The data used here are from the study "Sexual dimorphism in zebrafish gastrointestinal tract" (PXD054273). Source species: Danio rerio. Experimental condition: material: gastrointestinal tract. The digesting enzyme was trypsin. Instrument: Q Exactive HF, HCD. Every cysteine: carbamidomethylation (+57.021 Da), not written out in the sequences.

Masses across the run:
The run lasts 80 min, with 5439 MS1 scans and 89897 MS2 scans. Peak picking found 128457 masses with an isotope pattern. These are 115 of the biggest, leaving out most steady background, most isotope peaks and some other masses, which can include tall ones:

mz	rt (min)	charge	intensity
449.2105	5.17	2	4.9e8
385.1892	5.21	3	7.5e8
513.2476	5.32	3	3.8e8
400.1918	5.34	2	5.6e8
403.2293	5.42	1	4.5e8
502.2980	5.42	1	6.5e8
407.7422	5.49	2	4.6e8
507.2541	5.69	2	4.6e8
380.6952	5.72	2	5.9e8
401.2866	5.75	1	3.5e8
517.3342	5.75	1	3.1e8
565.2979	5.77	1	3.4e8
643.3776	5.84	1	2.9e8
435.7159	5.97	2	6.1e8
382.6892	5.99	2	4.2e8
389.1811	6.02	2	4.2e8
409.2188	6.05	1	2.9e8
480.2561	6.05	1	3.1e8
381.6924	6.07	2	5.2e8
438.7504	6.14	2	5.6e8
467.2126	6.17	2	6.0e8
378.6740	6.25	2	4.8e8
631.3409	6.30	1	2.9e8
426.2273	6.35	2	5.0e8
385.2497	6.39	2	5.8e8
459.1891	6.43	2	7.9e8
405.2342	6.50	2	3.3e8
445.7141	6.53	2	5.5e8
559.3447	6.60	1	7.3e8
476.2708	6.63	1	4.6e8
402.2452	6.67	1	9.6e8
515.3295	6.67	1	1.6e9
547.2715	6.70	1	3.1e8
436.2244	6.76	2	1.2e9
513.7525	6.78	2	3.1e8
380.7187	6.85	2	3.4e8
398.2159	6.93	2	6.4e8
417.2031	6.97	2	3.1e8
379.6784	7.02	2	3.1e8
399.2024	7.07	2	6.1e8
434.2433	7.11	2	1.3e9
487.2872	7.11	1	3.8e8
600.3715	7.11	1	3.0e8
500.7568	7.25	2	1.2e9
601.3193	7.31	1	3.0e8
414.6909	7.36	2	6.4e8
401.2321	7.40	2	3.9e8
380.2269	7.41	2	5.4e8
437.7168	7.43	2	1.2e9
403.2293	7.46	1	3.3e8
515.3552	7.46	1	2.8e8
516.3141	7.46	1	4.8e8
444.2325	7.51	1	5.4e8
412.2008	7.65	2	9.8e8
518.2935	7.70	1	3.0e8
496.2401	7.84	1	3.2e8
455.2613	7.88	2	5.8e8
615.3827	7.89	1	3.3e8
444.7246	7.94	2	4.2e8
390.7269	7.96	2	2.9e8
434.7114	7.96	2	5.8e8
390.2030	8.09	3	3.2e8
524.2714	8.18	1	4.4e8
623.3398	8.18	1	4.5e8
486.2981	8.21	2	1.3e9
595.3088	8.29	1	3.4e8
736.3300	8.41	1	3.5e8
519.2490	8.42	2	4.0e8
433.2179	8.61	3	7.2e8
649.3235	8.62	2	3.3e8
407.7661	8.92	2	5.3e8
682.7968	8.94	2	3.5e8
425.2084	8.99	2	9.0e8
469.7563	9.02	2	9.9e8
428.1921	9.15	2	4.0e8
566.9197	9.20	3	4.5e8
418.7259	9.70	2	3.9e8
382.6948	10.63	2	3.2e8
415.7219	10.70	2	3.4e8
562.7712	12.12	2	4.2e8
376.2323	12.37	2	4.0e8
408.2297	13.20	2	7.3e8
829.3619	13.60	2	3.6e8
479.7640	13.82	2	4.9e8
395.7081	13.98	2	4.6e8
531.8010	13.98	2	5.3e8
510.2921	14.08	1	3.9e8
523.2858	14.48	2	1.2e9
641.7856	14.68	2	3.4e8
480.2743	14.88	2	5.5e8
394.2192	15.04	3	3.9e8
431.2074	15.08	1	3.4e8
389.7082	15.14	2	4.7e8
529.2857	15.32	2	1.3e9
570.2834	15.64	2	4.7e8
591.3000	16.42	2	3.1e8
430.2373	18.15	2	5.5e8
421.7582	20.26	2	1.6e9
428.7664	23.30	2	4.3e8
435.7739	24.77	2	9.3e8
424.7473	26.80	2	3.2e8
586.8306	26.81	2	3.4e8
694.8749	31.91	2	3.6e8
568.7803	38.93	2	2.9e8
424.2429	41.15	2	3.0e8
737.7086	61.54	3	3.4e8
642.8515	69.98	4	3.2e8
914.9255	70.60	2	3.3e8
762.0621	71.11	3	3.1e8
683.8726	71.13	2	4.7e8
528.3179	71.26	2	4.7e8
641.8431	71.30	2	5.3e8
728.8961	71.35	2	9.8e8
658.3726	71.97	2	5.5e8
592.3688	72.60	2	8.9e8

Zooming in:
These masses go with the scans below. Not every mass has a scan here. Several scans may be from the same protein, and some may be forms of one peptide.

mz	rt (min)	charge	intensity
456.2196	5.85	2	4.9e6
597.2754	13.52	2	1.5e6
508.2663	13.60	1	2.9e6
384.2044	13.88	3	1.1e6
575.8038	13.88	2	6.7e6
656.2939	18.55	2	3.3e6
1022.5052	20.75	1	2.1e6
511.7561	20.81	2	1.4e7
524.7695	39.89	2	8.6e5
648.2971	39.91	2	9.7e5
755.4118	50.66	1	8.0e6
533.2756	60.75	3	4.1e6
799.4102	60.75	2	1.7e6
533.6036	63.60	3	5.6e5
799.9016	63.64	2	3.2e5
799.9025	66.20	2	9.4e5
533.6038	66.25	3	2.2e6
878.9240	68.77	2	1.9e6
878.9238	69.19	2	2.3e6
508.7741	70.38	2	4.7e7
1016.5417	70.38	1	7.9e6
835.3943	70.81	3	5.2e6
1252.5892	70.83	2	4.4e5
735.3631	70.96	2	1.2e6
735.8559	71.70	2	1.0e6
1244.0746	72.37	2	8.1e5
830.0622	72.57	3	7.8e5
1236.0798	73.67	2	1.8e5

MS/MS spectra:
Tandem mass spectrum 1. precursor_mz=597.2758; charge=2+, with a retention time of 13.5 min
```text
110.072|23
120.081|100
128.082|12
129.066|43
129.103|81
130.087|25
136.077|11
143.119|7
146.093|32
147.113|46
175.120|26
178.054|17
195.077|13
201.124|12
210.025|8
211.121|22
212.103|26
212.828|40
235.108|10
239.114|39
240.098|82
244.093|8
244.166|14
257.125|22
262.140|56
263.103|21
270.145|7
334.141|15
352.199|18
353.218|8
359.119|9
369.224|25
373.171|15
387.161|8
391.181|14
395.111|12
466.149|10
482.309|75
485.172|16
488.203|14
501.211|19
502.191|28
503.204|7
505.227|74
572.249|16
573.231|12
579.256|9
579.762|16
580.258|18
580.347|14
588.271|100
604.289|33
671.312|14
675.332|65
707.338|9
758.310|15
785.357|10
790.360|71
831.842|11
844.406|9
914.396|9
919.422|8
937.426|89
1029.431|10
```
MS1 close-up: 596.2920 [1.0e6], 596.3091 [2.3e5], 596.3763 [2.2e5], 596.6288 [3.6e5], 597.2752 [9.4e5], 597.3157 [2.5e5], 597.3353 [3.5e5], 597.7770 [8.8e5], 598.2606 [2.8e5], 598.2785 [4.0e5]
Sequences that fit: {"QQFDAVNEDK": 0.99}
From: alkaline phosphatase (alpi.2, Q4QRJ9)
Matched peaks: imm. F 120.081, y1-H2O 129.103, y1-NH3 130.087, y1 147.113, int(FD-CO) 235.108, b2-H2O 239.114, b2-NH3 240.098, int(NE) 244.093, b2 257.125, y2 262.140, int(FD) 263.103, int(FDA) 334.141, int(NED) 359.119, y3-H2O 373.171, y3 391.181, y4-NH3 488.203, b4-H2O 501.211, b4-NH3 502.191, y4 505.227, b5-H2O 572.249, b5-NH3 573.231, parent-H2O(2+) 588.271, y5 604.289, b6-H2O 671.312, y6 675.332, b7-H2O 785.357, y7 790.360, b8-H2O 914.396, y8-H2O 919.422, y8 937.426, b9-H2O 1029.431

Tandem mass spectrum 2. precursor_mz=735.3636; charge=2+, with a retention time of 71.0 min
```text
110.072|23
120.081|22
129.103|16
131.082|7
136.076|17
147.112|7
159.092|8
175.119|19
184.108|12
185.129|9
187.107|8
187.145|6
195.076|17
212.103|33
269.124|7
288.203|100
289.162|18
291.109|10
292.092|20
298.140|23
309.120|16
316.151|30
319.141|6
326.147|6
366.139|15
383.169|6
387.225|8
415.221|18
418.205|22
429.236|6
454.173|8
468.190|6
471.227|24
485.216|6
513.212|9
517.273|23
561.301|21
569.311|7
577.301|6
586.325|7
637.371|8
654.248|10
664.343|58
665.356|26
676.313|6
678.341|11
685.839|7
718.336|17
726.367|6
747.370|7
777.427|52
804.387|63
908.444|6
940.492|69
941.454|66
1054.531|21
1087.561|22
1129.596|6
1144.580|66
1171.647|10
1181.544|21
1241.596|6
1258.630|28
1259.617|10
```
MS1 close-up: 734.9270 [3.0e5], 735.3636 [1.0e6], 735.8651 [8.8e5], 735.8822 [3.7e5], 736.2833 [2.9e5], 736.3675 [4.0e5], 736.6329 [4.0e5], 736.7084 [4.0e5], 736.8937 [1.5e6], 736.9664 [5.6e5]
Sequences that fit: {"NPNGFYLFVEGGR": 0.99}
From: alkaline phosphatase (alpi.2, Q4QRJ9)
Matched peaks: imm. F 120.081, imm. Y 136.076, y1 175.119, a2 184.108, b2-NH3 195.076, b2 212.103, int(PNG) 269.124, y3 289.162, b3-NH3 309.120, int(NGF) 319.141, b3 326.147, b4-NH3 366.139, b4 383.169, y4 418.205, b5-NH3 513.212, y5 517.273, y6 664.343, y12(2+) 678.341, y7 777.427, y8 940.492, y9 1087.561, y10 1144.580, y11-NH3 1241.596, y11 1258.630

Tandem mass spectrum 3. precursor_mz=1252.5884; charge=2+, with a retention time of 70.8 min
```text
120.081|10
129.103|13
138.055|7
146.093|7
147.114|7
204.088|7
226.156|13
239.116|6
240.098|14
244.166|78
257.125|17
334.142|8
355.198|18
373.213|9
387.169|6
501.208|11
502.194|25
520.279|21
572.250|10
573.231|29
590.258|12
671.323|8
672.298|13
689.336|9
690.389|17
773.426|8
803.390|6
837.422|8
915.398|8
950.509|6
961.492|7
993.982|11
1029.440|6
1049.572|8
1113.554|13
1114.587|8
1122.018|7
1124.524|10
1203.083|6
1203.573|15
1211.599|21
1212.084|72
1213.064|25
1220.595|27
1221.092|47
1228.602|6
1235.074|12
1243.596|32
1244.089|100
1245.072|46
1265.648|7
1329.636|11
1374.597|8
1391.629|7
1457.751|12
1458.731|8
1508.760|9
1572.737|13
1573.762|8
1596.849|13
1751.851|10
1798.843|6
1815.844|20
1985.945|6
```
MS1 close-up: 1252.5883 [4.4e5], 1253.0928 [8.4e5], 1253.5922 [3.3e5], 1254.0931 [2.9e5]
Against scan 1, this peptide measures about 1310.63 Da heavier. Shared peaks include that scan's b2 and y1. Shifted by that mass: scan 1's y2 to 1572.737 (y13 here), y4 to 1815.844 (y15 here), y6 to 1985.945 (y17 here).
Sequences that fit: {"QQFDAVNEDKTDYLM[Oxidation]GLFEPK": 0.99}
From: alkaline phosphatase (alpi.2, Q4QRJ9)
Matched peaks: imm. F 120.081, y1-H2O 129.103, y1 147.114, y2-H2O 226.156, b2-H2O 239.116, b2-NH3 240.098, y2 244.166, b2 257.125, int(FDA) 334.142, y3-H2O 355.198, y3 373.213, b3-NH3 387.169, b4-H2O 501.208, b4-NH3 502.194, y4 520.279, b5-H2O 572.250, b5-NH3 573.231, b5 590.258, b6-H2O 671.323, b6-NH3 672.298, b6 689.336, y6 690.389, y7-CH4SO 773.426, y7 837.422, b8-NH3 915.398, y8 950.509, b9-H2O 1029.440, y9-CH4SO 1049.572, y9 1113.554, b19-H2O(2+) 1122.018, y19(2+) 1124.524, parent-CH4SO(2+) 1220.595, parent-CH4SO(2+) M+1 1221.092, y10 1228.602, parent-H2O(2+) 1243.596, parent-NH3(2+) 1244.089, y11-CH4SO 1265.648, y11 1329.636, b12-NH3 1374.597, b12 1391.629, y12 1457.751, y13 1572.737, y15-CH4SO 1751.851, y15-NH3 1798.843, y15 1815.844, y17 1985.945

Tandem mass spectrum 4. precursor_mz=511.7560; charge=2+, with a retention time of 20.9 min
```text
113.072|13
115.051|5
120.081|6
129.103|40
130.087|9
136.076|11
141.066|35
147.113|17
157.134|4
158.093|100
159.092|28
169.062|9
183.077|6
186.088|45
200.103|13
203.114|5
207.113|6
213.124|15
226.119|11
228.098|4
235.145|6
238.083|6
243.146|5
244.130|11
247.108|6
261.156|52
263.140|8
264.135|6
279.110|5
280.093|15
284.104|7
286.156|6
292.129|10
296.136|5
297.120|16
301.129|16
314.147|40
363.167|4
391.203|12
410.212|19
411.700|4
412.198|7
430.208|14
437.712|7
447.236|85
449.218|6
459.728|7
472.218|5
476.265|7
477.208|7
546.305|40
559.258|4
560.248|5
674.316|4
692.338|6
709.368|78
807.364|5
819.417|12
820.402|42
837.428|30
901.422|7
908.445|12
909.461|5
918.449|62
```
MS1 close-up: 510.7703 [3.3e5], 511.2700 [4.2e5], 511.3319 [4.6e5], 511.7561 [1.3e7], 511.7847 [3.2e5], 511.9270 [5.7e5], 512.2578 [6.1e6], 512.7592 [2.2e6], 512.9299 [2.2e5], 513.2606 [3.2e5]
Sequences that fit: {"NAQYVWNK": 0.99}
From: alkaline phosphatase (alpi.2, Q4QRJ9)
Matched peaks: y1-H2O 129.103, y1-NH3 130.087, imm. Y 136.076, y1 147.113, a2 158.093, imm. W 159.092, b2-NH3 169.062, b2 186.088, int(AQ) 200.103, int(YV-CO) 235.145, y2-H2O 243.146, y2-NH3 244.130, y2 261.156, int(YV) 263.140, int(QY-CO) 264.135, int(VW) 286.156, int(QY) 292.129, b3-H2O 296.136, b3-NH3 297.120, int(WN) 301.129, b3 314.147, int(AQY) 363.167, y3-NH3 430.208, y3 447.236, a4 449.218, b4 477.208, y4 546.305, y5-NH3 692.338, y5 709.368, y6-NH3 820.402, y6 837.428

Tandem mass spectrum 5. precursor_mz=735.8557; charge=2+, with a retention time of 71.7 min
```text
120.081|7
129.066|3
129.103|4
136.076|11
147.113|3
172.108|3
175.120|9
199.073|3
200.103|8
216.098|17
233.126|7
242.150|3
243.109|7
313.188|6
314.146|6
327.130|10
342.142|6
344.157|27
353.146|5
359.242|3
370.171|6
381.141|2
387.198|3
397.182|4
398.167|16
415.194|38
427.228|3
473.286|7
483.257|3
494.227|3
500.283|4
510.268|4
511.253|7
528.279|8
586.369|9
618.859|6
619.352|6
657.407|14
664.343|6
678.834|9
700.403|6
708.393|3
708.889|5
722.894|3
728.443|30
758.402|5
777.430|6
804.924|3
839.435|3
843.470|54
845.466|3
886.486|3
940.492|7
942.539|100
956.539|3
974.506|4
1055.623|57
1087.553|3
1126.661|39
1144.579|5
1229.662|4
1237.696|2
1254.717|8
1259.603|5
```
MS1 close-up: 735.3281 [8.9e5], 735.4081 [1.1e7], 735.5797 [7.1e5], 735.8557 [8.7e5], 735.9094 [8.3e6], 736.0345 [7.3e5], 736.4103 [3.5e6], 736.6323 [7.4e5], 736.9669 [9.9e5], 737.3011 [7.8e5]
Compared with scan 2, this peptide measures about 0.98 Da heavier. Shared peaks include that scan's y1, y6, y7, y8, y9 and y10. Shifted by that mass, divided by the ion's charge: that scan's b3 to 327.130, y11 to 1259.603, y12(2+) to 678.834.
Sequences that fit: {"NPN[Deamidated]GFYLFVEGGR": 0.85}
From: alkaline phosphatase (alpi.2, Q4QRJ9)
Matched peaks: imm. F 120.081, imm. Y 136.076, y1 175.120, b3 327.130, y6 664.343, y12(2+) 678.834, y7 777.430, y8 940.492, y9 1087.553, y10 1144.579, y11 1259.603

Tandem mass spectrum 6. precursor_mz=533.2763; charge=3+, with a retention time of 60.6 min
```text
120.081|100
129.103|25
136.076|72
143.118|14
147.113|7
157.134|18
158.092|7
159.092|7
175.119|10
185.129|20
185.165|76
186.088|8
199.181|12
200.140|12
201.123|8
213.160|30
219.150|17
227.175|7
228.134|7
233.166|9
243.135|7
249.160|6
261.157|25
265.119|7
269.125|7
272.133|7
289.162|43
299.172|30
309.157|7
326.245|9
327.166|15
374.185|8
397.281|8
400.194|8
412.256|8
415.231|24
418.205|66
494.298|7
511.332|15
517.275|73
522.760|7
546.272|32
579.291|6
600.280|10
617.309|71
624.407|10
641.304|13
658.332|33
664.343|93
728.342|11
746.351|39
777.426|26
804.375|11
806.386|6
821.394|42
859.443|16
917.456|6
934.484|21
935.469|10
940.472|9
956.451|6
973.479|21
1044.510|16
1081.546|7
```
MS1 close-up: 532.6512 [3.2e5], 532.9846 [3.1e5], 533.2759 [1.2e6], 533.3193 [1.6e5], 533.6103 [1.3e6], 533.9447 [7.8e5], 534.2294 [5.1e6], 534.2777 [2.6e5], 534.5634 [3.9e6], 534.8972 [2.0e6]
Relative to scan 2, the neutral mass is about 128.09 Da heavier. Recurring here: that scan's y1, y3, y4, y5, y6 and y7.
Sequences that fit: {"KNPNGFYLFVEGGR": 0.99}
From: alkaline phosphatase (alpi.2, Q4QRJ9)
Matched peaks: imm. F 120.081, imm. Y 136.076, y1-NH3 158.092, y1 175.119, int(PNG) 269.125, y3-NH3 272.133, y3 289.162, y4-H2O 400.194, y4 418.205, y5 517.275, b6-NH3 641.304, b6 658.332, y6 664.343, y7 777.426, b7-NH3 804.375, b7 821.394, b8-NH3 917.456, b8 934.484, b9 1081.546

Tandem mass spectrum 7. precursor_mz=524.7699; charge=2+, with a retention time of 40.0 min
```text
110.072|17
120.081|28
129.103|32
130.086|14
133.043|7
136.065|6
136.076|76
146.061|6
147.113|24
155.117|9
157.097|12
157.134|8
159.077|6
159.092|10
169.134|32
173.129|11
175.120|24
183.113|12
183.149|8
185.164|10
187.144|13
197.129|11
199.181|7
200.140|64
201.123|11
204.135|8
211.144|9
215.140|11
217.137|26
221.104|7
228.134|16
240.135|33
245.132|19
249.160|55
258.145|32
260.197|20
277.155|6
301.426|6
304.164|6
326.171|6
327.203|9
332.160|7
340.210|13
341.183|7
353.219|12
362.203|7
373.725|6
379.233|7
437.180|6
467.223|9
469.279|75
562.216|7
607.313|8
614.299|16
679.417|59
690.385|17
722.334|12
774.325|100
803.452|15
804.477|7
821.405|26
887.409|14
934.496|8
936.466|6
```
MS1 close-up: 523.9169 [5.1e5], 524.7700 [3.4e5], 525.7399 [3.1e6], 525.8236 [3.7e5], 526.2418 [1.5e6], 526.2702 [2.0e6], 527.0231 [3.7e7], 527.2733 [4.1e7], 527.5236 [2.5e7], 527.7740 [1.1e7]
Sequences that fit: {"NLVDEW[Dioxidation]LK": 0.90}
From: alkaline phosphatase (alpi.2, Q4QRJ9)
Matched peaks: y1-H2O 129.103, y1-NH3 130.086, y1 147.113, imm. W 159.092, a2 200.140, b2 228.134, y2 260.197, y4(2+) 304.164, b3 327.203, y4 607.313, y5 722.334, y6 821.405, y7 934.496

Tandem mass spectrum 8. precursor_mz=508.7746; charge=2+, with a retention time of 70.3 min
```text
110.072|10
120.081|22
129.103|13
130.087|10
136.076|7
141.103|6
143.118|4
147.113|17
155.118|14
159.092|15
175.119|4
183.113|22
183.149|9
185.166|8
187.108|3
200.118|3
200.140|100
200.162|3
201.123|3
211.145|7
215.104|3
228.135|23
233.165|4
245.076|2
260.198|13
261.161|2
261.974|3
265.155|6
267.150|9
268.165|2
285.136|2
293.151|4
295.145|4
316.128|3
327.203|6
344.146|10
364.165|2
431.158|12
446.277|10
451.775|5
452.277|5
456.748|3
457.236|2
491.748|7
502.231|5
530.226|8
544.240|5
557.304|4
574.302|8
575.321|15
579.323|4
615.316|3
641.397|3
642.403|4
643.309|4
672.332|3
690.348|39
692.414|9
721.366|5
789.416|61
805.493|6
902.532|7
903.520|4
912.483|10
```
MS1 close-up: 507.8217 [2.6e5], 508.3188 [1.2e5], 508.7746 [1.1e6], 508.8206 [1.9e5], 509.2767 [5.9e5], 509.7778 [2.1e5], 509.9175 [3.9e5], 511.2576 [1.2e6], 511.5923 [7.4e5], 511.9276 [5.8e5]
Relative to scan 7, this peptide measures about 31.99 Da lighter. Recurring here: scan 7's b2, b3, y1 and y2. Shifted by that mass: scan 7's y4 to 575.321, y5 to 690.348, y6 to 789.416.
Sequences that fit: {"NLVDEWLK": 0.99}
From: alkaline phosphatase (alpi.2, Q4QRJ9)
Matched peaks: y1-H2O 129.103, y1-NH3 130.087, y1 147.113, imm. W 159.092, int(VD-CO) 187.108, a2 200.140, int(VD) 215.104, b2 228.135, int(DE) 245.076, y2 260.198, int(EW) 316.128, b3 327.203, int(VDE) 344.146, int(DEW) 431.158, y3 446.277, int(VDEW) 530.226, int(DEWL) 544.240, y4 575.321, y5-H2O 672.332, y5 690.348, y6 789.416

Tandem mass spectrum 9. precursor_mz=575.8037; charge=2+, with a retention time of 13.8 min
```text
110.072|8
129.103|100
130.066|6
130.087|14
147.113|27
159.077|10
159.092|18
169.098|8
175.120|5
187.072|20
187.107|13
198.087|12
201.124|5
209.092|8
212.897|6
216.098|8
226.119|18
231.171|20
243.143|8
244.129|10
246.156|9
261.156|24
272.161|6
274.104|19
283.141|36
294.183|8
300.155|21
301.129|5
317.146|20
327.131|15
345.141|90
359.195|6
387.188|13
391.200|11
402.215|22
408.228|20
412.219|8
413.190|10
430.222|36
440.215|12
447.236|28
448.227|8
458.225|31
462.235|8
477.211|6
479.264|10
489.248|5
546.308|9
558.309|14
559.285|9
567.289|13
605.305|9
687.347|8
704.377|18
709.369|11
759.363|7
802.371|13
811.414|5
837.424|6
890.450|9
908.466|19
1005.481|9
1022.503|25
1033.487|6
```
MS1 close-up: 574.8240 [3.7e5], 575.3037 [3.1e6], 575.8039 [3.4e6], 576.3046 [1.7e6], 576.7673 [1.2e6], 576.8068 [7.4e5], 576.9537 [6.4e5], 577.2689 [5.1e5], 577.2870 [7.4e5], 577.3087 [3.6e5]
Compared with scan 4, the neutral mass is about 128.10 Da heavier. The peaks in common include scan 4's y1, y2, y3, y4, y5 and y6. Shifted by that mass: that scan's b4 to 605.305 (b5 here).
Sequences that fit: {"KNAQYVWNK": 0.99}
From: alkaline phosphatase (alpi.2, Q4QRJ9)
Matched peaks: y1-H2O 129.103, y1-NH3 130.087, y1 147.113, imm. W 159.092, b2-NH3 226.119, b2 243.143, y2-NH3 244.129, y2 261.156, int(QYV) 391.200, y3 447.236, int(AQYV) 462.235, int(NAQY) 477.211, y4 546.308, parent-NH3(2+) 567.289, b5 605.305, b6-NH3 687.347, b6 704.377, y5 709.369, y6 837.424, b7 890.450, y7 908.466, y8-NH3 1005.481, y8 1022.503

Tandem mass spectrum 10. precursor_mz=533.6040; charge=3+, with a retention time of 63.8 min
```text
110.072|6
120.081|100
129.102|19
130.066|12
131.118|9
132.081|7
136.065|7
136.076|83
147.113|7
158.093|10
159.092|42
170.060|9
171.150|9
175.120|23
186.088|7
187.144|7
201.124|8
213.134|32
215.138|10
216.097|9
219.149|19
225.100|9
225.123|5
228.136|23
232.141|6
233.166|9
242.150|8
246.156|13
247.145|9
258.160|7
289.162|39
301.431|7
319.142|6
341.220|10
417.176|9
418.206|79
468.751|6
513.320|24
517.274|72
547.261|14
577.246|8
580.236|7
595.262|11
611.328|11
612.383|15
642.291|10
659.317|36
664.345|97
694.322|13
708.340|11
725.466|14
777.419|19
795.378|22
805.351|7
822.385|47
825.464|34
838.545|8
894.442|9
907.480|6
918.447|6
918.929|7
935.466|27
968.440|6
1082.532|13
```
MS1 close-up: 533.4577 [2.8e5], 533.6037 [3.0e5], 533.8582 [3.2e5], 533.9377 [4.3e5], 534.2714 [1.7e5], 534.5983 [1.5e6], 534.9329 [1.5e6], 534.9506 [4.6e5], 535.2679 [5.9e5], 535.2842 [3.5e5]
Compared with scan 6, the neutral mass is about 0.98 Da heavier. The peaks in common include that scan's y1, y3, y4, y5, y6 and y7. Moved by the same mass: scan 6's b6 to 659.317, b7 to 822.385, b8 to 935.466, b9 to 1082.532.
Sequences that fit: {"KNPN[Deamidated]GFYLFVEGGR": 0.75, "KN[Deamidated]PNGFYLFVEGGR": 0.20}
From: alkaline phosphatase (alpi.2, Q4QRJ9)
Matched peaks, taking the likeliest candidate: imm. F 120.081, imm. Y 136.076, y1-NH3 158.093, y1 175.120, int(FV-CO) 219.149, y2 232.141, int(FV) 247.145, y3 289.162, int(PN[Deamidated]GF) 417.176, y4 418.206, y5 517.274, b6-NH3 642.291, b6 659.317, y6 664.345, y7 777.419, b7-NH3 805.351, b7 822.385, b8-NH3 918.447, b8 935.466, b9 1082.532

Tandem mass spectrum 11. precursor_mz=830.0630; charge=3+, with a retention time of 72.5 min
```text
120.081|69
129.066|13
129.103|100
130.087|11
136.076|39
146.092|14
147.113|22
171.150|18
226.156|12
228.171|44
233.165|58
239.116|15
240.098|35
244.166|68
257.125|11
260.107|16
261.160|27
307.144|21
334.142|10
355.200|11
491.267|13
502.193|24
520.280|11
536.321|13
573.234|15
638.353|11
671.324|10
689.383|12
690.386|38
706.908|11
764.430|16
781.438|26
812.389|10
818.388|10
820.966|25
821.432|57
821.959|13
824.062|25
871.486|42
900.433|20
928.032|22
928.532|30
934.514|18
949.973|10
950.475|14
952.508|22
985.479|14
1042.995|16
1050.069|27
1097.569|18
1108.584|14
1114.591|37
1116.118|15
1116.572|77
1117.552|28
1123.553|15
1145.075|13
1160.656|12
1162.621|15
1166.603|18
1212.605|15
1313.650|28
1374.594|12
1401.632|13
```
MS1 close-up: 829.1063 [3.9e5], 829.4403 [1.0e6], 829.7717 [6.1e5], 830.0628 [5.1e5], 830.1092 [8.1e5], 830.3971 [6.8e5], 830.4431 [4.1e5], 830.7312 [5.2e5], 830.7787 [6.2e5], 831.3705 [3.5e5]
Against scan 3, the neutral mass is about 16.00 Da lighter. Shared peaks include scan 3's b2, y1, y2, y4 and y6. Shifted by that mass: scan 3's y7 to 821.432, y8 to 934.514, y9 to 1097.569, y10 to 1212.605, y11 to 1313.650.
Sequences that fit: {"QQFDAVNEDKTDYLMGLFEPK": 0.99}
From: alkaline phosphatase (alpi.2, Q4QRJ9)
Matched peaks: imm. F 120.081, y1-H2O 129.103, y1-NH3 130.087, imm. Y 136.076, y1 147.113, y2-H2O 226.156, int(LF-CO) 233.165, b2-H2O 239.116, b2-NH3 240.098, y2 244.166, b2 257.125, int(LF) 261.160, int(FDA) 334.142, y3-H2O 355.200, b4-NH3 502.193, y4 520.280, b5-NH3 573.234, b6-H2O 671.324, y6 690.386, y7 821.432, parent-H2O(3+) 824.062, y15(2+) 900.433, y8 934.514, y16(2+) 949.973, y16(2+) M+1 950.475, y17(2+) 985.479, y18(2+) 1042.995, y9 1097.569, y10 1212.605, y11 1313.650, b12-NH3 1374.594

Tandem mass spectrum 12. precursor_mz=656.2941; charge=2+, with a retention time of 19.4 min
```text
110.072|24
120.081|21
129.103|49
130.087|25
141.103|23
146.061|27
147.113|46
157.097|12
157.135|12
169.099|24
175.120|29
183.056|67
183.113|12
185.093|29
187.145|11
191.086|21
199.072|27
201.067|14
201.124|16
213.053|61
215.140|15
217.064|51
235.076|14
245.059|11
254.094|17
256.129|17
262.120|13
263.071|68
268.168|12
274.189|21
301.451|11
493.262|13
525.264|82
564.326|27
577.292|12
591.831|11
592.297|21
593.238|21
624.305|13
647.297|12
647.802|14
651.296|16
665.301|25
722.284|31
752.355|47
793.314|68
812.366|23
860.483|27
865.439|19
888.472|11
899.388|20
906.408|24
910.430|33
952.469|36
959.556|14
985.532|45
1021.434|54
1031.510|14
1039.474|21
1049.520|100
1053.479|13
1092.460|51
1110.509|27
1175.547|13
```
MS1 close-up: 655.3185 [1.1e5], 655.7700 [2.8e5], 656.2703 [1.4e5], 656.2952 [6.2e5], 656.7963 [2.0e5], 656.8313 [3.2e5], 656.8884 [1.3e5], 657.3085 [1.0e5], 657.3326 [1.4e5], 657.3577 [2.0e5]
Sequences that fit: {"M[Oxidation]DPSLTEM[Oxidation]VEK": 0.99}
From: alkaline phosphatase (alpi.2, Q4QRJ9)
Matched peaks: y1-H2O 129.103, y1-NH3 130.087, y1 147.113, b2-CH4SO 199.072, a2 235.076, b2-H2O 245.059, b2 263.071, y9-CH4SO(2+) 493.262, y9(2+) 525.264, parent-H2O(2+) 647.297, parent-H2O(2+) M+1 647.802, y5 651.296, y6 752.355, y7 865.439, y8-CH4SO 888.472, y8 952.469, y9-H2O 1031.510, y9 1049.520

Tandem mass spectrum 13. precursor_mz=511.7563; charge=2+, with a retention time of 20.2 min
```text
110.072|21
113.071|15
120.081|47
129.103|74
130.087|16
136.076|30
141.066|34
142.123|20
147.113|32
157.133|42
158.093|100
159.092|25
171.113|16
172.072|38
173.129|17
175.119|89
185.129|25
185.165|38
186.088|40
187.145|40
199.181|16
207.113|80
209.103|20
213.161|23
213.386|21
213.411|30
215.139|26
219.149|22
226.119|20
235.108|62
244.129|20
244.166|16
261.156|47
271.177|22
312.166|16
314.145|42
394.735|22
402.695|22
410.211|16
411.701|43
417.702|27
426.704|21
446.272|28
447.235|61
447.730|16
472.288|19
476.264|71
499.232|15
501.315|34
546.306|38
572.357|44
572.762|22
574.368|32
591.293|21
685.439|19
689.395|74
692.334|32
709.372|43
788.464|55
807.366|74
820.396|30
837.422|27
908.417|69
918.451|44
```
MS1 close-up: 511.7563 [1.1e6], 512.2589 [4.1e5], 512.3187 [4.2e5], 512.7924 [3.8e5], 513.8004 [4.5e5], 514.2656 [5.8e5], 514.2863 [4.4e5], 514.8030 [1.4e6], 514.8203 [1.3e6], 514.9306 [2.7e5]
Same precursor as scan 4. Shared peaks include scan 4's b2, b3, y1, y2, y3, y4, y5 and y6.
Sequences that fit: {"NAQYVWNK": 0.99}
From: alkaline phosphatase (alpi.2, Q4QRJ9)
Matched peaks: y1-H2O 129.103, y1-NH3 130.087, imm. Y 136.076, y1 147.113, a2 158.093, imm. W 159.092, b2 186.088, y2-NH3 244.129, y2 261.156, b3 314.145, y3 447.235, y4 546.306, y5-NH3 692.334, y5 709.372, y6-NH3 820.396, y6 837.422

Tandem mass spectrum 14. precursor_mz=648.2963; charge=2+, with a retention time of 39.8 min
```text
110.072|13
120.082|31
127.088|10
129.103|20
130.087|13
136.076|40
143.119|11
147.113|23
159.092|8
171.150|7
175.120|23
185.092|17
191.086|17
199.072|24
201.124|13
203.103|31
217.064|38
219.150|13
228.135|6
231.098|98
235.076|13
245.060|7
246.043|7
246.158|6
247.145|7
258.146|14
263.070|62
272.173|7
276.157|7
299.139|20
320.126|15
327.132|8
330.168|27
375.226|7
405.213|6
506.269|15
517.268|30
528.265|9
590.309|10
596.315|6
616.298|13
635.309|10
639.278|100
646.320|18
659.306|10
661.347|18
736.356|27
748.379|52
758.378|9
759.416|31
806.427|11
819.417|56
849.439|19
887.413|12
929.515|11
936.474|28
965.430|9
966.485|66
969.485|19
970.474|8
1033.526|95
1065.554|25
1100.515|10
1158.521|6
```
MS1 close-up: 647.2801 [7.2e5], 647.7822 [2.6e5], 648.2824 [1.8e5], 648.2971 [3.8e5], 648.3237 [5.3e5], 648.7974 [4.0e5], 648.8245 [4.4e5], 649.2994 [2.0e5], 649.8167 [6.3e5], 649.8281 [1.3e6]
Relative to scan 12, the neutral mass is about 16.00 Da lighter. The peaks in common include that scan's b2 and y1. Shifted by that mass: that scan's y5 to 635.309, y6 to 736.356, y7 to 849.439, y8 to 936.474, y9 to 1033.526.
Sequences that fit: {"M[Oxidation]DPSLTEMVEK": 0.99}
From: alkaline phosphatase (alpi.2, Q4QRJ9)
Matched peaks: y1-H2O 129.103, y1-NH3 130.087, y1 147.113, b2-CH4SO 199.072, a2 235.076, b2-H2O 245.060, y2-H2O 258.146, b2 263.070, y2 276.157, y3 375.226, y4 506.269, y9(2+) 517.268, int(PSLTE) 528.265, parent-CH4SO(2+) 616.298, y5 635.309, int(PSLTEM) 659.306, y6 736.356, y7 849.439, y8 936.474, y9 1033.526

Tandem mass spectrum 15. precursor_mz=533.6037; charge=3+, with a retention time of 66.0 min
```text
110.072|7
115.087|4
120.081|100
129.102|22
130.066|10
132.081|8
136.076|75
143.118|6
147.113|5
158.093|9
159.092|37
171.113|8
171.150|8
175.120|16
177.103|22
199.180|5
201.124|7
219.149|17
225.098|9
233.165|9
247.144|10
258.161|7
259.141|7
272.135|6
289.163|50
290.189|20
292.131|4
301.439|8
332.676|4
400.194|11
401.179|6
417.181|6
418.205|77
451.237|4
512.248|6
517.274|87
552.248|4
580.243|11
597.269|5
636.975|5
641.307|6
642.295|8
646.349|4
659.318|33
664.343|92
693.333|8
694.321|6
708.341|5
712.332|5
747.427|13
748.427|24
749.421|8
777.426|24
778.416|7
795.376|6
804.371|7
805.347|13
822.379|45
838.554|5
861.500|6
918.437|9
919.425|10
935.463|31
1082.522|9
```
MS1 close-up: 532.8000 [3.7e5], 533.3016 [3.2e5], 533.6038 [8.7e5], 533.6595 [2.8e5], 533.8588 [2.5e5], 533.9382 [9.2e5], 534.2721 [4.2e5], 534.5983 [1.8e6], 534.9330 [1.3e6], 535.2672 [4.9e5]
Relative to scan 6, the neutral mass is about 0.98 Da heavier. The peaks in common include scan 6's y1, y3, y4, y5, y6 and y7. Moved by the same mass: scan 6's b6 to 659.318, b7 to 822.379, b8 to 935.463.
Sequences that fit: {"KNPN[Deamidated]GFYLFVEGGR": 0.75, "KN[Deamidated]PNGFYLFVEGGR": 0.20}
From: alkaline phosphatase (alpi.2, Q4QRJ9)
Matched peaks, taking the likeliest candidate: imm. F 120.081, imm. Y 136.076, y1-NH3 158.093, y1 175.120, int(FV-CO) 219.149, int(FV) 247.144, y5(2+) 259.141, y3-NH3 272.135, y3 289.163, y6(2+) 332.676, y4-H2O 400.194, y4-NH3 401.179, int(PN[Deamidated]GF) 417.181, y4 418.205, b5 512.248, y5 517.274, int(PN[Deamidated]GFY) 580.243, b6-H2O 641.307, b6-NH3 642.295, b6 659.318, y6 664.343, y7 777.426, b7-H2O 804.371, b7-NH3 805.347, b7 822.379, b8-NH3 918.437, b8 935.463

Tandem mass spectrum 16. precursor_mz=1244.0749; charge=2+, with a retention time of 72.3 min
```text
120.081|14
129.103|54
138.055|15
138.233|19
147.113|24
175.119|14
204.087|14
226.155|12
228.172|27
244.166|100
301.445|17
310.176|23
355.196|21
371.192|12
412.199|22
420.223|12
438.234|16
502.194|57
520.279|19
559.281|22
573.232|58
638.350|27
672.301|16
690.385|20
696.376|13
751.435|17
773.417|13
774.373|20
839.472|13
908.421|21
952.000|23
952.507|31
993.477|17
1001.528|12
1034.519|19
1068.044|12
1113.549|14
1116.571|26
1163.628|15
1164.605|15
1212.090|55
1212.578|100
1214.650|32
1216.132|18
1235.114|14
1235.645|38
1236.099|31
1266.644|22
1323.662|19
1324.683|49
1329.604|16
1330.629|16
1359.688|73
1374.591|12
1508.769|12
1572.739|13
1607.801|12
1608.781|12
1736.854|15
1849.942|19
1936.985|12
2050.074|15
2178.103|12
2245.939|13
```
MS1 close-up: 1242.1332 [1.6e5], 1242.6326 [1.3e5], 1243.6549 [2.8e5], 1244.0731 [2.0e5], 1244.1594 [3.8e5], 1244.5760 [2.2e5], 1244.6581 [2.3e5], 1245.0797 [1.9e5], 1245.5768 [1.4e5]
Relative to scan 3, the neutral mass is about 17.03 Da lighter. The peaks in common include scan 3's y1, y2, y4, y6, y9 and y13. Moved by the same mass: that scan's b5 to 573.232, b6 to 672.301, b12 to 1374.591.
Sequences that fit: {"[Gln->pyro-Glu]-QQFDAVNEDKTDYLM[Oxidation]GLFEPK": 0.90}
From: alkaline phosphatase (alpi.2, Q4QRJ9)
Matched peaks: imm. F 120.081, y1-H2O 129.103, y1 147.113, y2-H2O 226.155, y2 244.166, y3-H2O 355.196, b4 502.194, y4 520.279, b5 573.232, b6 672.301, y6 690.385, y7-CH4SO 773.417, y15(2+) 908.421, y17(2+) 993.477, y9 1113.549, b12 1374.591, y13-CH4SO 1508.769, y13 1572.739

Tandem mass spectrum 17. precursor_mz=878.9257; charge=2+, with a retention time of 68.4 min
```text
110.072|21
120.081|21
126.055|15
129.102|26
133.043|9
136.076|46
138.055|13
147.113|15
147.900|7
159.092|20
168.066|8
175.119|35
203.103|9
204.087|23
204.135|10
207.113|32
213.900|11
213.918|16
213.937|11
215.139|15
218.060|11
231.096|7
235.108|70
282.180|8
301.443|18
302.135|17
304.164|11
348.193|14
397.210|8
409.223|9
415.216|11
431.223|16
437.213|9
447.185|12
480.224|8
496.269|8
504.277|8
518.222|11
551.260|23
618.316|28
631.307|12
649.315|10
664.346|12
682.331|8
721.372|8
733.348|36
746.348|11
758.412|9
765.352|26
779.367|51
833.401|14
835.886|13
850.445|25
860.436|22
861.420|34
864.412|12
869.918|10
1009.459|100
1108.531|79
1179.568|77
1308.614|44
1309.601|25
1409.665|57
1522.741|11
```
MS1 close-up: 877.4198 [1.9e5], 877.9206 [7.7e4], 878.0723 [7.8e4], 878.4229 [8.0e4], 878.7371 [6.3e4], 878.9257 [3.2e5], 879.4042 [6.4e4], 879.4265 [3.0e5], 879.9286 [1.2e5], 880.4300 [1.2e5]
Sequences that fit: {"YALTEAVEFDNSIER": 0.99}
From: alkaline phosphatase (alpi.2, Q4QRJ9)
Matched peaks: imm. F 120.081, imm. Y 136.076, y1 175.119, int(TE-CO) 203.103, a2 207.113, int(LT) 215.139, int(TE) 231.096, b2 235.108, int(TEA) 302.135, y2 304.164, b3 348.193, b4-H2O 431.223, y4 504.277, y5 618.316, b6-H2O 631.307, b6 649.315, y6 733.348, parent-H2O(2+) 869.918, y8 1009.459, y9 1108.531, y10 1179.568, y11 1308.614, y12 1409.665, y13 1522.741

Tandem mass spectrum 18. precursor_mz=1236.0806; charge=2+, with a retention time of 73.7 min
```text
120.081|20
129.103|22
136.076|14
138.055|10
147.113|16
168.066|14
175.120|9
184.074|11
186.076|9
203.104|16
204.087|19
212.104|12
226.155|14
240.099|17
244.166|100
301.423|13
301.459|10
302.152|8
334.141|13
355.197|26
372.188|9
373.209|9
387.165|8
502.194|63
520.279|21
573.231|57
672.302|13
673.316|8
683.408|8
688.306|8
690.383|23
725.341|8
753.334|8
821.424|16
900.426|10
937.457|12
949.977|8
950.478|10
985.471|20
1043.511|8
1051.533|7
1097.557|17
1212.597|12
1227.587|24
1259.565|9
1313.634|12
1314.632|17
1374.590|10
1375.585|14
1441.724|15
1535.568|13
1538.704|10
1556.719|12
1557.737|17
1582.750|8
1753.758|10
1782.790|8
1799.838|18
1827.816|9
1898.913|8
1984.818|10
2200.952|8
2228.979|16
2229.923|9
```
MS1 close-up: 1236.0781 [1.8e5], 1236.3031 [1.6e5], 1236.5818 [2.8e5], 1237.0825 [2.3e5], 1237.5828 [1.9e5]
Against scan 16, the neutral mass is about 15.99 Da lighter. Recurring here: that scan's b4, b5, b6, b12, y1, y2, y4 and y6. Shifted by that mass, divided by the ion's charge: that scan's y9 to 1097.557, y15(2+) to 900.426, y17(2+) to 985.471.
Sequences that fit: {"[Gln->pyro-Glu]-QQFDAVNEDKTDYLMGLFEPK": 0.99}
From: alkaline phosphatase (alpi.2, Q4QRJ9)
Matched peaks: imm. F 120.081, y1-H2O 129.103, imm. Y 136.076, y1 147.113, a2 212.104, y2-H2O 226.155, b2 240.099, y2 244.166, int(LMG) 302.152, int(FDA) 334.141, y3-H2O 355.197, y3 373.209, b3 387.165, b4 502.194, y4 520.279, b5 573.231, b6 672.302, y6 690.383, y7 821.424, y15(2+) 900.426, y16(2+) 949.977, y16(2+) M+1 950.478, y17(2+) 985.471, y9 1097.557, y10 1212.597, b11 1259.565, y11 1313.634, y11 M+1 1314.632, b12 1374.590, b12 M+1 1375.585, y12 1441.724, y15-NH3 1782.790, y15 1799.838, y16 1898.913

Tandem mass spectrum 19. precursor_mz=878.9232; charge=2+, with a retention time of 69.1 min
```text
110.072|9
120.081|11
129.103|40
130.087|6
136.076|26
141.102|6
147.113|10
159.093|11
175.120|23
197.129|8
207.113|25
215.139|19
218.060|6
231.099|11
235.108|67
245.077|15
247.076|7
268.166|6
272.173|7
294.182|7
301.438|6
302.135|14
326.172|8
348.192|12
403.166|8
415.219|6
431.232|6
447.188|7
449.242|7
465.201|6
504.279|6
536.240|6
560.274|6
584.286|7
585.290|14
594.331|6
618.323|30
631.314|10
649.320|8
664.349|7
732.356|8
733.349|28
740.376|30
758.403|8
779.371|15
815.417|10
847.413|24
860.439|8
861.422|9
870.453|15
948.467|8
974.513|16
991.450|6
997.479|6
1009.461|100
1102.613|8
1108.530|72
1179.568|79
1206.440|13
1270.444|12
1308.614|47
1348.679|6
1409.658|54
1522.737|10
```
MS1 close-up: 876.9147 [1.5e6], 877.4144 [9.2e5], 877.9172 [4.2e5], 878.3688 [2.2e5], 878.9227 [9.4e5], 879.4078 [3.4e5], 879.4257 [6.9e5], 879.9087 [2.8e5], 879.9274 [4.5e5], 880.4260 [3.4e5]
The same precursor as scan 17. Shared peaks include scan 17's y5, y6, y8, y9, y10, y11, y12 and y13.
Sequences that fit: {"YALTEAVEFDNSIER": 0.99}
From: alkaline phosphatase (alpi.2, Q4QRJ9)
Matched peaks: imm. F 120.081, imm. Y 136.076, y1 175.120, int(LT-H2O) 197.129, a2 207.113, int(LT) 215.139, int(TE) 231.099, b2 235.108, int(TEA) 302.135, b3 348.192, int(ALTE) 415.219, b4-H2O 431.232, b4 449.242, y4 504.279, b5-H2O 560.274, y5 618.323, b6-H2O 631.314, b6 649.320, y6 733.349, y8-H2O 991.450, y8 1009.461, y9 1108.530, y10 1179.568, y11 1308.614, y12 1409.658, y13 1522.737

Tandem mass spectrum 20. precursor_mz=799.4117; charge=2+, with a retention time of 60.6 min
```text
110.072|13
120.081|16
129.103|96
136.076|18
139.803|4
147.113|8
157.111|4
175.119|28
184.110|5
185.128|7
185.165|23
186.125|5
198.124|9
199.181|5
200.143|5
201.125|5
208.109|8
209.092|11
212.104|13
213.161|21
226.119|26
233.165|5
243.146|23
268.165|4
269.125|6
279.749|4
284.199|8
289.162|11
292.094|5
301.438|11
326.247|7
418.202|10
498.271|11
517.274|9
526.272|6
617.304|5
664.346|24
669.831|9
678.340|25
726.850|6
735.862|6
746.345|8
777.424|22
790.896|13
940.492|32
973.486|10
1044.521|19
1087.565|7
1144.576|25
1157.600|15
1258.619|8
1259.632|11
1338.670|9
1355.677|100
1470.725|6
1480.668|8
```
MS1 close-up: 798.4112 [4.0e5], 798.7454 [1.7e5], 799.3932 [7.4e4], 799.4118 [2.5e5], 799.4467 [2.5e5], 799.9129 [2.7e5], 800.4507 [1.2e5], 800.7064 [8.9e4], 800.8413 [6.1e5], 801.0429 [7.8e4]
The same neutral mass as scan 6, at another charge and at about the same time. The peaks in common include scan 6's y1, y3, y4, y5, y6 and y7.
Sequences that fit: {"KNPNGFYLFVEGGR": 0.99}
From: alkaline phosphatase (alpi.2, Q4QRJ9)
Matched peaks: imm. F 120.081, imm. Y 136.076, y1 175.119, int(NP-CO) 184.110, int(NP) 212.104, b2-NH3 226.119, b2 243.146, int(PNG) 269.125, y3 289.162, y4 418.202, y5 517.274, y6 664.346, y12-NH3(2+) 669.831, y12(2+) 678.340, y13-NH3(2+) 726.850, y7 777.424, parent-NH3(2+) 790.896, y8 940.492, y9 1087.565, y10 1144.576, y11 1258.619, y11 M+1 1259.632, y12 1355.677

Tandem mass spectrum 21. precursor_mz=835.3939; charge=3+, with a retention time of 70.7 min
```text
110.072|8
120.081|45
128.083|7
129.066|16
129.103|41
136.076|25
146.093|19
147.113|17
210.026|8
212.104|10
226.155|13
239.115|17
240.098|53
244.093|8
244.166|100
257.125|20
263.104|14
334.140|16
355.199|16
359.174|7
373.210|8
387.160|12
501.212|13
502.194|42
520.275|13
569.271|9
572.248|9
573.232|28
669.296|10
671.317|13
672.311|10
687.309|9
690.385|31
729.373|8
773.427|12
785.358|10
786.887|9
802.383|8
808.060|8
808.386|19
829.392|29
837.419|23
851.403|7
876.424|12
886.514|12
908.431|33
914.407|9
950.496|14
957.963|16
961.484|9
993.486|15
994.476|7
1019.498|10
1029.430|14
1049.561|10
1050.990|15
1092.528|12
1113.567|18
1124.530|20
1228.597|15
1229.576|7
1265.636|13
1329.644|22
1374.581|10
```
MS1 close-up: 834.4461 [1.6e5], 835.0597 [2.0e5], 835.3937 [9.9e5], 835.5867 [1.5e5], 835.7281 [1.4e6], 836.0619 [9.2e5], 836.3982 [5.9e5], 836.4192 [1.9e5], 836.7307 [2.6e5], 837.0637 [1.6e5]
Same neutral mass as scan 3, in a different charge state and at about the same time. The peaks in common include that scan's y4, y6, y7, y8, y9, y10, y11 and y19(2+).
Sequences that fit: {"QQFDAVNEDKTDYLM[Oxidation]GLFEPK": 0.99}
From: alkaline phosphatase (alpi.2, Q4QRJ9)
Matched peaks: imm. F 120.081, y1-H2O 129.103, imm. Y 136.076, y1 147.113, y2-H2O 226.155, b2-H2O 239.115, b2-NH3 240.098, int(NE) 244.093, y2 244.166, b2 257.125, int(FD) 263.104, int(FDA) 334.140, y3-H2O 355.199, y3 373.210, b4-H2O 501.212, b4-NH3 502.194, y4 520.275, b5-H2O 572.248, b5-NH3 573.232, b6-H2O 671.317, b12-H2O(2+) 687.309, y6 690.385, y12(2+) 729.373, b7-H2O 785.358, y13(2+) 786.887, parent-H2O(3+) 829.392, y7 837.419, y14(2+) 851.403, y15-CH4SO(2+) 876.424, y15(2+) 908.431, b8-H2O 914.407, y8 950.496, y16(2+) 957.963, y17-CH4SO(2+) 961.484, y17(2+) 993.486, b9-H2O 1029.430, y18(2+) 1050.990, y19-CH4SO(2+) 1092.528, y9 1113.567, y19(2+) 1124.530, y10 1228.597, y11 1329.644, b12-NH3 1374.581

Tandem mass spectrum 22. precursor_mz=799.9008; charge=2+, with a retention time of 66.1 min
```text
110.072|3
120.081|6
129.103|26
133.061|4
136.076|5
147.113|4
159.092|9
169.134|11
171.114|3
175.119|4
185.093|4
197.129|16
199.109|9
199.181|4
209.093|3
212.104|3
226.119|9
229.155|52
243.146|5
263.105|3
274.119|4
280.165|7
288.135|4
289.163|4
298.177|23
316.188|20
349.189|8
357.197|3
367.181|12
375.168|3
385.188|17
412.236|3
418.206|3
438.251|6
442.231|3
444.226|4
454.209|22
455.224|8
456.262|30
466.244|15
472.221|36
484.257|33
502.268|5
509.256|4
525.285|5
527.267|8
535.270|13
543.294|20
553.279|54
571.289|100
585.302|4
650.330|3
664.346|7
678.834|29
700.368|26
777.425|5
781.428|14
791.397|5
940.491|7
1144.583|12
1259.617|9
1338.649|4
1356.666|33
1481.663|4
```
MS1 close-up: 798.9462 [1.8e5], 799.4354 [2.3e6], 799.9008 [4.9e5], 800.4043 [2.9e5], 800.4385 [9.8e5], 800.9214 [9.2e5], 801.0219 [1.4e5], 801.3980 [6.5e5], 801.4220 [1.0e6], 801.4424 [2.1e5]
Against scan 20, the neutral mass is about 0.98 Da heavier. The peaks in common include scan 20's b2, y1, y3, y4, y6, y7, y8 and y10. Moved by the same mass, divided by the ion's charge: scan 20's y11 to 1259.617, y12 to 1356.666, y12(2+) to 678.834.
Sequences that fit: {"KNPN[Deamidated]GFYLFVEGGR": 0.99}
From: alkaline phosphatase (alpi.2, Q4QRJ9)
Matched peaks: imm. F 120.081, imm. Y 136.076, y1 175.119, b2-NH3 226.119, b2 243.146, y3 289.163, y4 418.206, b4 455.224, int(FYLF) 571.289, y6 664.346, y12(2+) 678.834, y7 777.425, parent-NH3(2+) 791.397, y8 940.491, y10 1144.583, y11 1259.617, y12-H2O 1338.649, y12 1356.666

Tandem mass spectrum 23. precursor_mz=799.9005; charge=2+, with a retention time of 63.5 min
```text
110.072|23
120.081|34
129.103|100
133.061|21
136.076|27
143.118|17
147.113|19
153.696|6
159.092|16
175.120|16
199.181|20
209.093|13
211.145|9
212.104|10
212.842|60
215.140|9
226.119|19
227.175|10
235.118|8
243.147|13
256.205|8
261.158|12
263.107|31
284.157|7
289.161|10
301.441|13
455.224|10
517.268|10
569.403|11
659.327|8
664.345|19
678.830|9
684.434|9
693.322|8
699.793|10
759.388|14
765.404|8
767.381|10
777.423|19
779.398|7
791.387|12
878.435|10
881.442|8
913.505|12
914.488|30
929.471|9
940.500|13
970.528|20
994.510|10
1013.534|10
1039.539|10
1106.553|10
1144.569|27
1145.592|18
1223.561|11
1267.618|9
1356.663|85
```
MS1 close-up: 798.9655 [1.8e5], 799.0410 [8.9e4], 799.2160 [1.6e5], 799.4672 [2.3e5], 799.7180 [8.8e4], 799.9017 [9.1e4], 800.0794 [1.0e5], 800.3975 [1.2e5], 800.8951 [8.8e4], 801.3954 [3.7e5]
Same precursor as scan 22, but 3 min earlier. Shared peaks include scan 22's y1, y3, y6, y7, y8, y10, y12 and y12(2+).
Sequences that fit: {"KNPN[Deamidated]GFYLFVEGGR": 0.98}
From: alkaline phosphatase (alpi.2, Q4QRJ9)
Matched peaks: imm. F 120.081, imm. Y 136.076, y1 175.120, b2-NH3 226.119, b2 243.147, y3 289.161, b4 455.224, y5 517.268, b6 659.327, y6 664.345, y12(2+) 678.830, int(PN[Deamidated]GFYL) 693.322, y7 777.423, parent-NH3(2+) 791.387, y8 940.500, y10 1144.569, y12 1356.663

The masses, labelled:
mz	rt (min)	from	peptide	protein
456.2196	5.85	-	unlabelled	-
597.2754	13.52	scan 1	QQFDAVNEDK	alpi.2
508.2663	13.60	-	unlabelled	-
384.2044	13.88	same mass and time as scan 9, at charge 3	KNAQYVWNK	alpi.2
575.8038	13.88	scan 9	KNAQYVWNK	alpi.2
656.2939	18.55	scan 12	M[Oxidation]DPSLTEM[Oxidation]VEK	alpi.2
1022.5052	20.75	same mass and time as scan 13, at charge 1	NAQYVWNK	alpi.2
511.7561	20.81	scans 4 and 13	NAQYVWNK	alpi.2
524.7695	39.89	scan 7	NLVDEW[Dioxidation]LK	alpi.2
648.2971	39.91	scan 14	M[Oxidation]DPSLTEMVEK	alpi.2
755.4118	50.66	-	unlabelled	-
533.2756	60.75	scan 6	KNPNGFYLFVEGGR	alpi.2
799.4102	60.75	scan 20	KNPNGFYLFVEGGR	alpi.2
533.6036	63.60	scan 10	KNPN[Deamidated]GFYLFVEGGR (site uncertain)	alpi.2
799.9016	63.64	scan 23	KNPN[Deamidated]GFYLFVEGGR	alpi.2
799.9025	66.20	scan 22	KNPN[Deamidated]GFYLFVEGGR	alpi.2
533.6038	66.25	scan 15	KNPN[Deamidated]GFYLFVEGGR (site uncertain)	alpi.2
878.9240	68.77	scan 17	YALTEAVEFDNSIER	alpi.2
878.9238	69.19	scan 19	YALTEAVEFDNSIER	alpi.2
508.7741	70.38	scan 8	NLVDEWLK	alpi.2
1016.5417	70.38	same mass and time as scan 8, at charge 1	NLVDEWLK	alpi.2
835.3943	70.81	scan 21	QQFDAVNEDKTDYLM[Oxidation]GLFEPK	alpi.2
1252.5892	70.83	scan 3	QQFDAVNEDKTDYLM[Oxidation]GLFEPK	alpi.2
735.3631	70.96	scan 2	NPNGFYLFVEGGR	alpi.2
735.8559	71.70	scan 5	NPN[Deamidated]GFYLFVEGGR	alpi.2
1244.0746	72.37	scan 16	[Gln->pyro-Glu]-QQFDAVNEDKTDYLM[Oxidation]GLFEPK	alpi.2
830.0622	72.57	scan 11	QQFDAVNEDKTDYLMGLFEPK	alpi.2
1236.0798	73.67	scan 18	[Gln->pyro-Glu]-QQFDAVNEDKTDYLMGLFEPK	alpi.2

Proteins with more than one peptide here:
- Scans 1, 2, 3, 4, 5, 6, 7, 8, 9, 10, 11, 12, 13, 14, 15, 16, 17, 18, 19, 20, 21, 22 and 23: 9 peptides of alkaline phosphatase (alpi.2, Q4QRJ9). These scans cover residues 252-259, 262-291, 303-313, 320-333 and 345-359 of its 521 residues.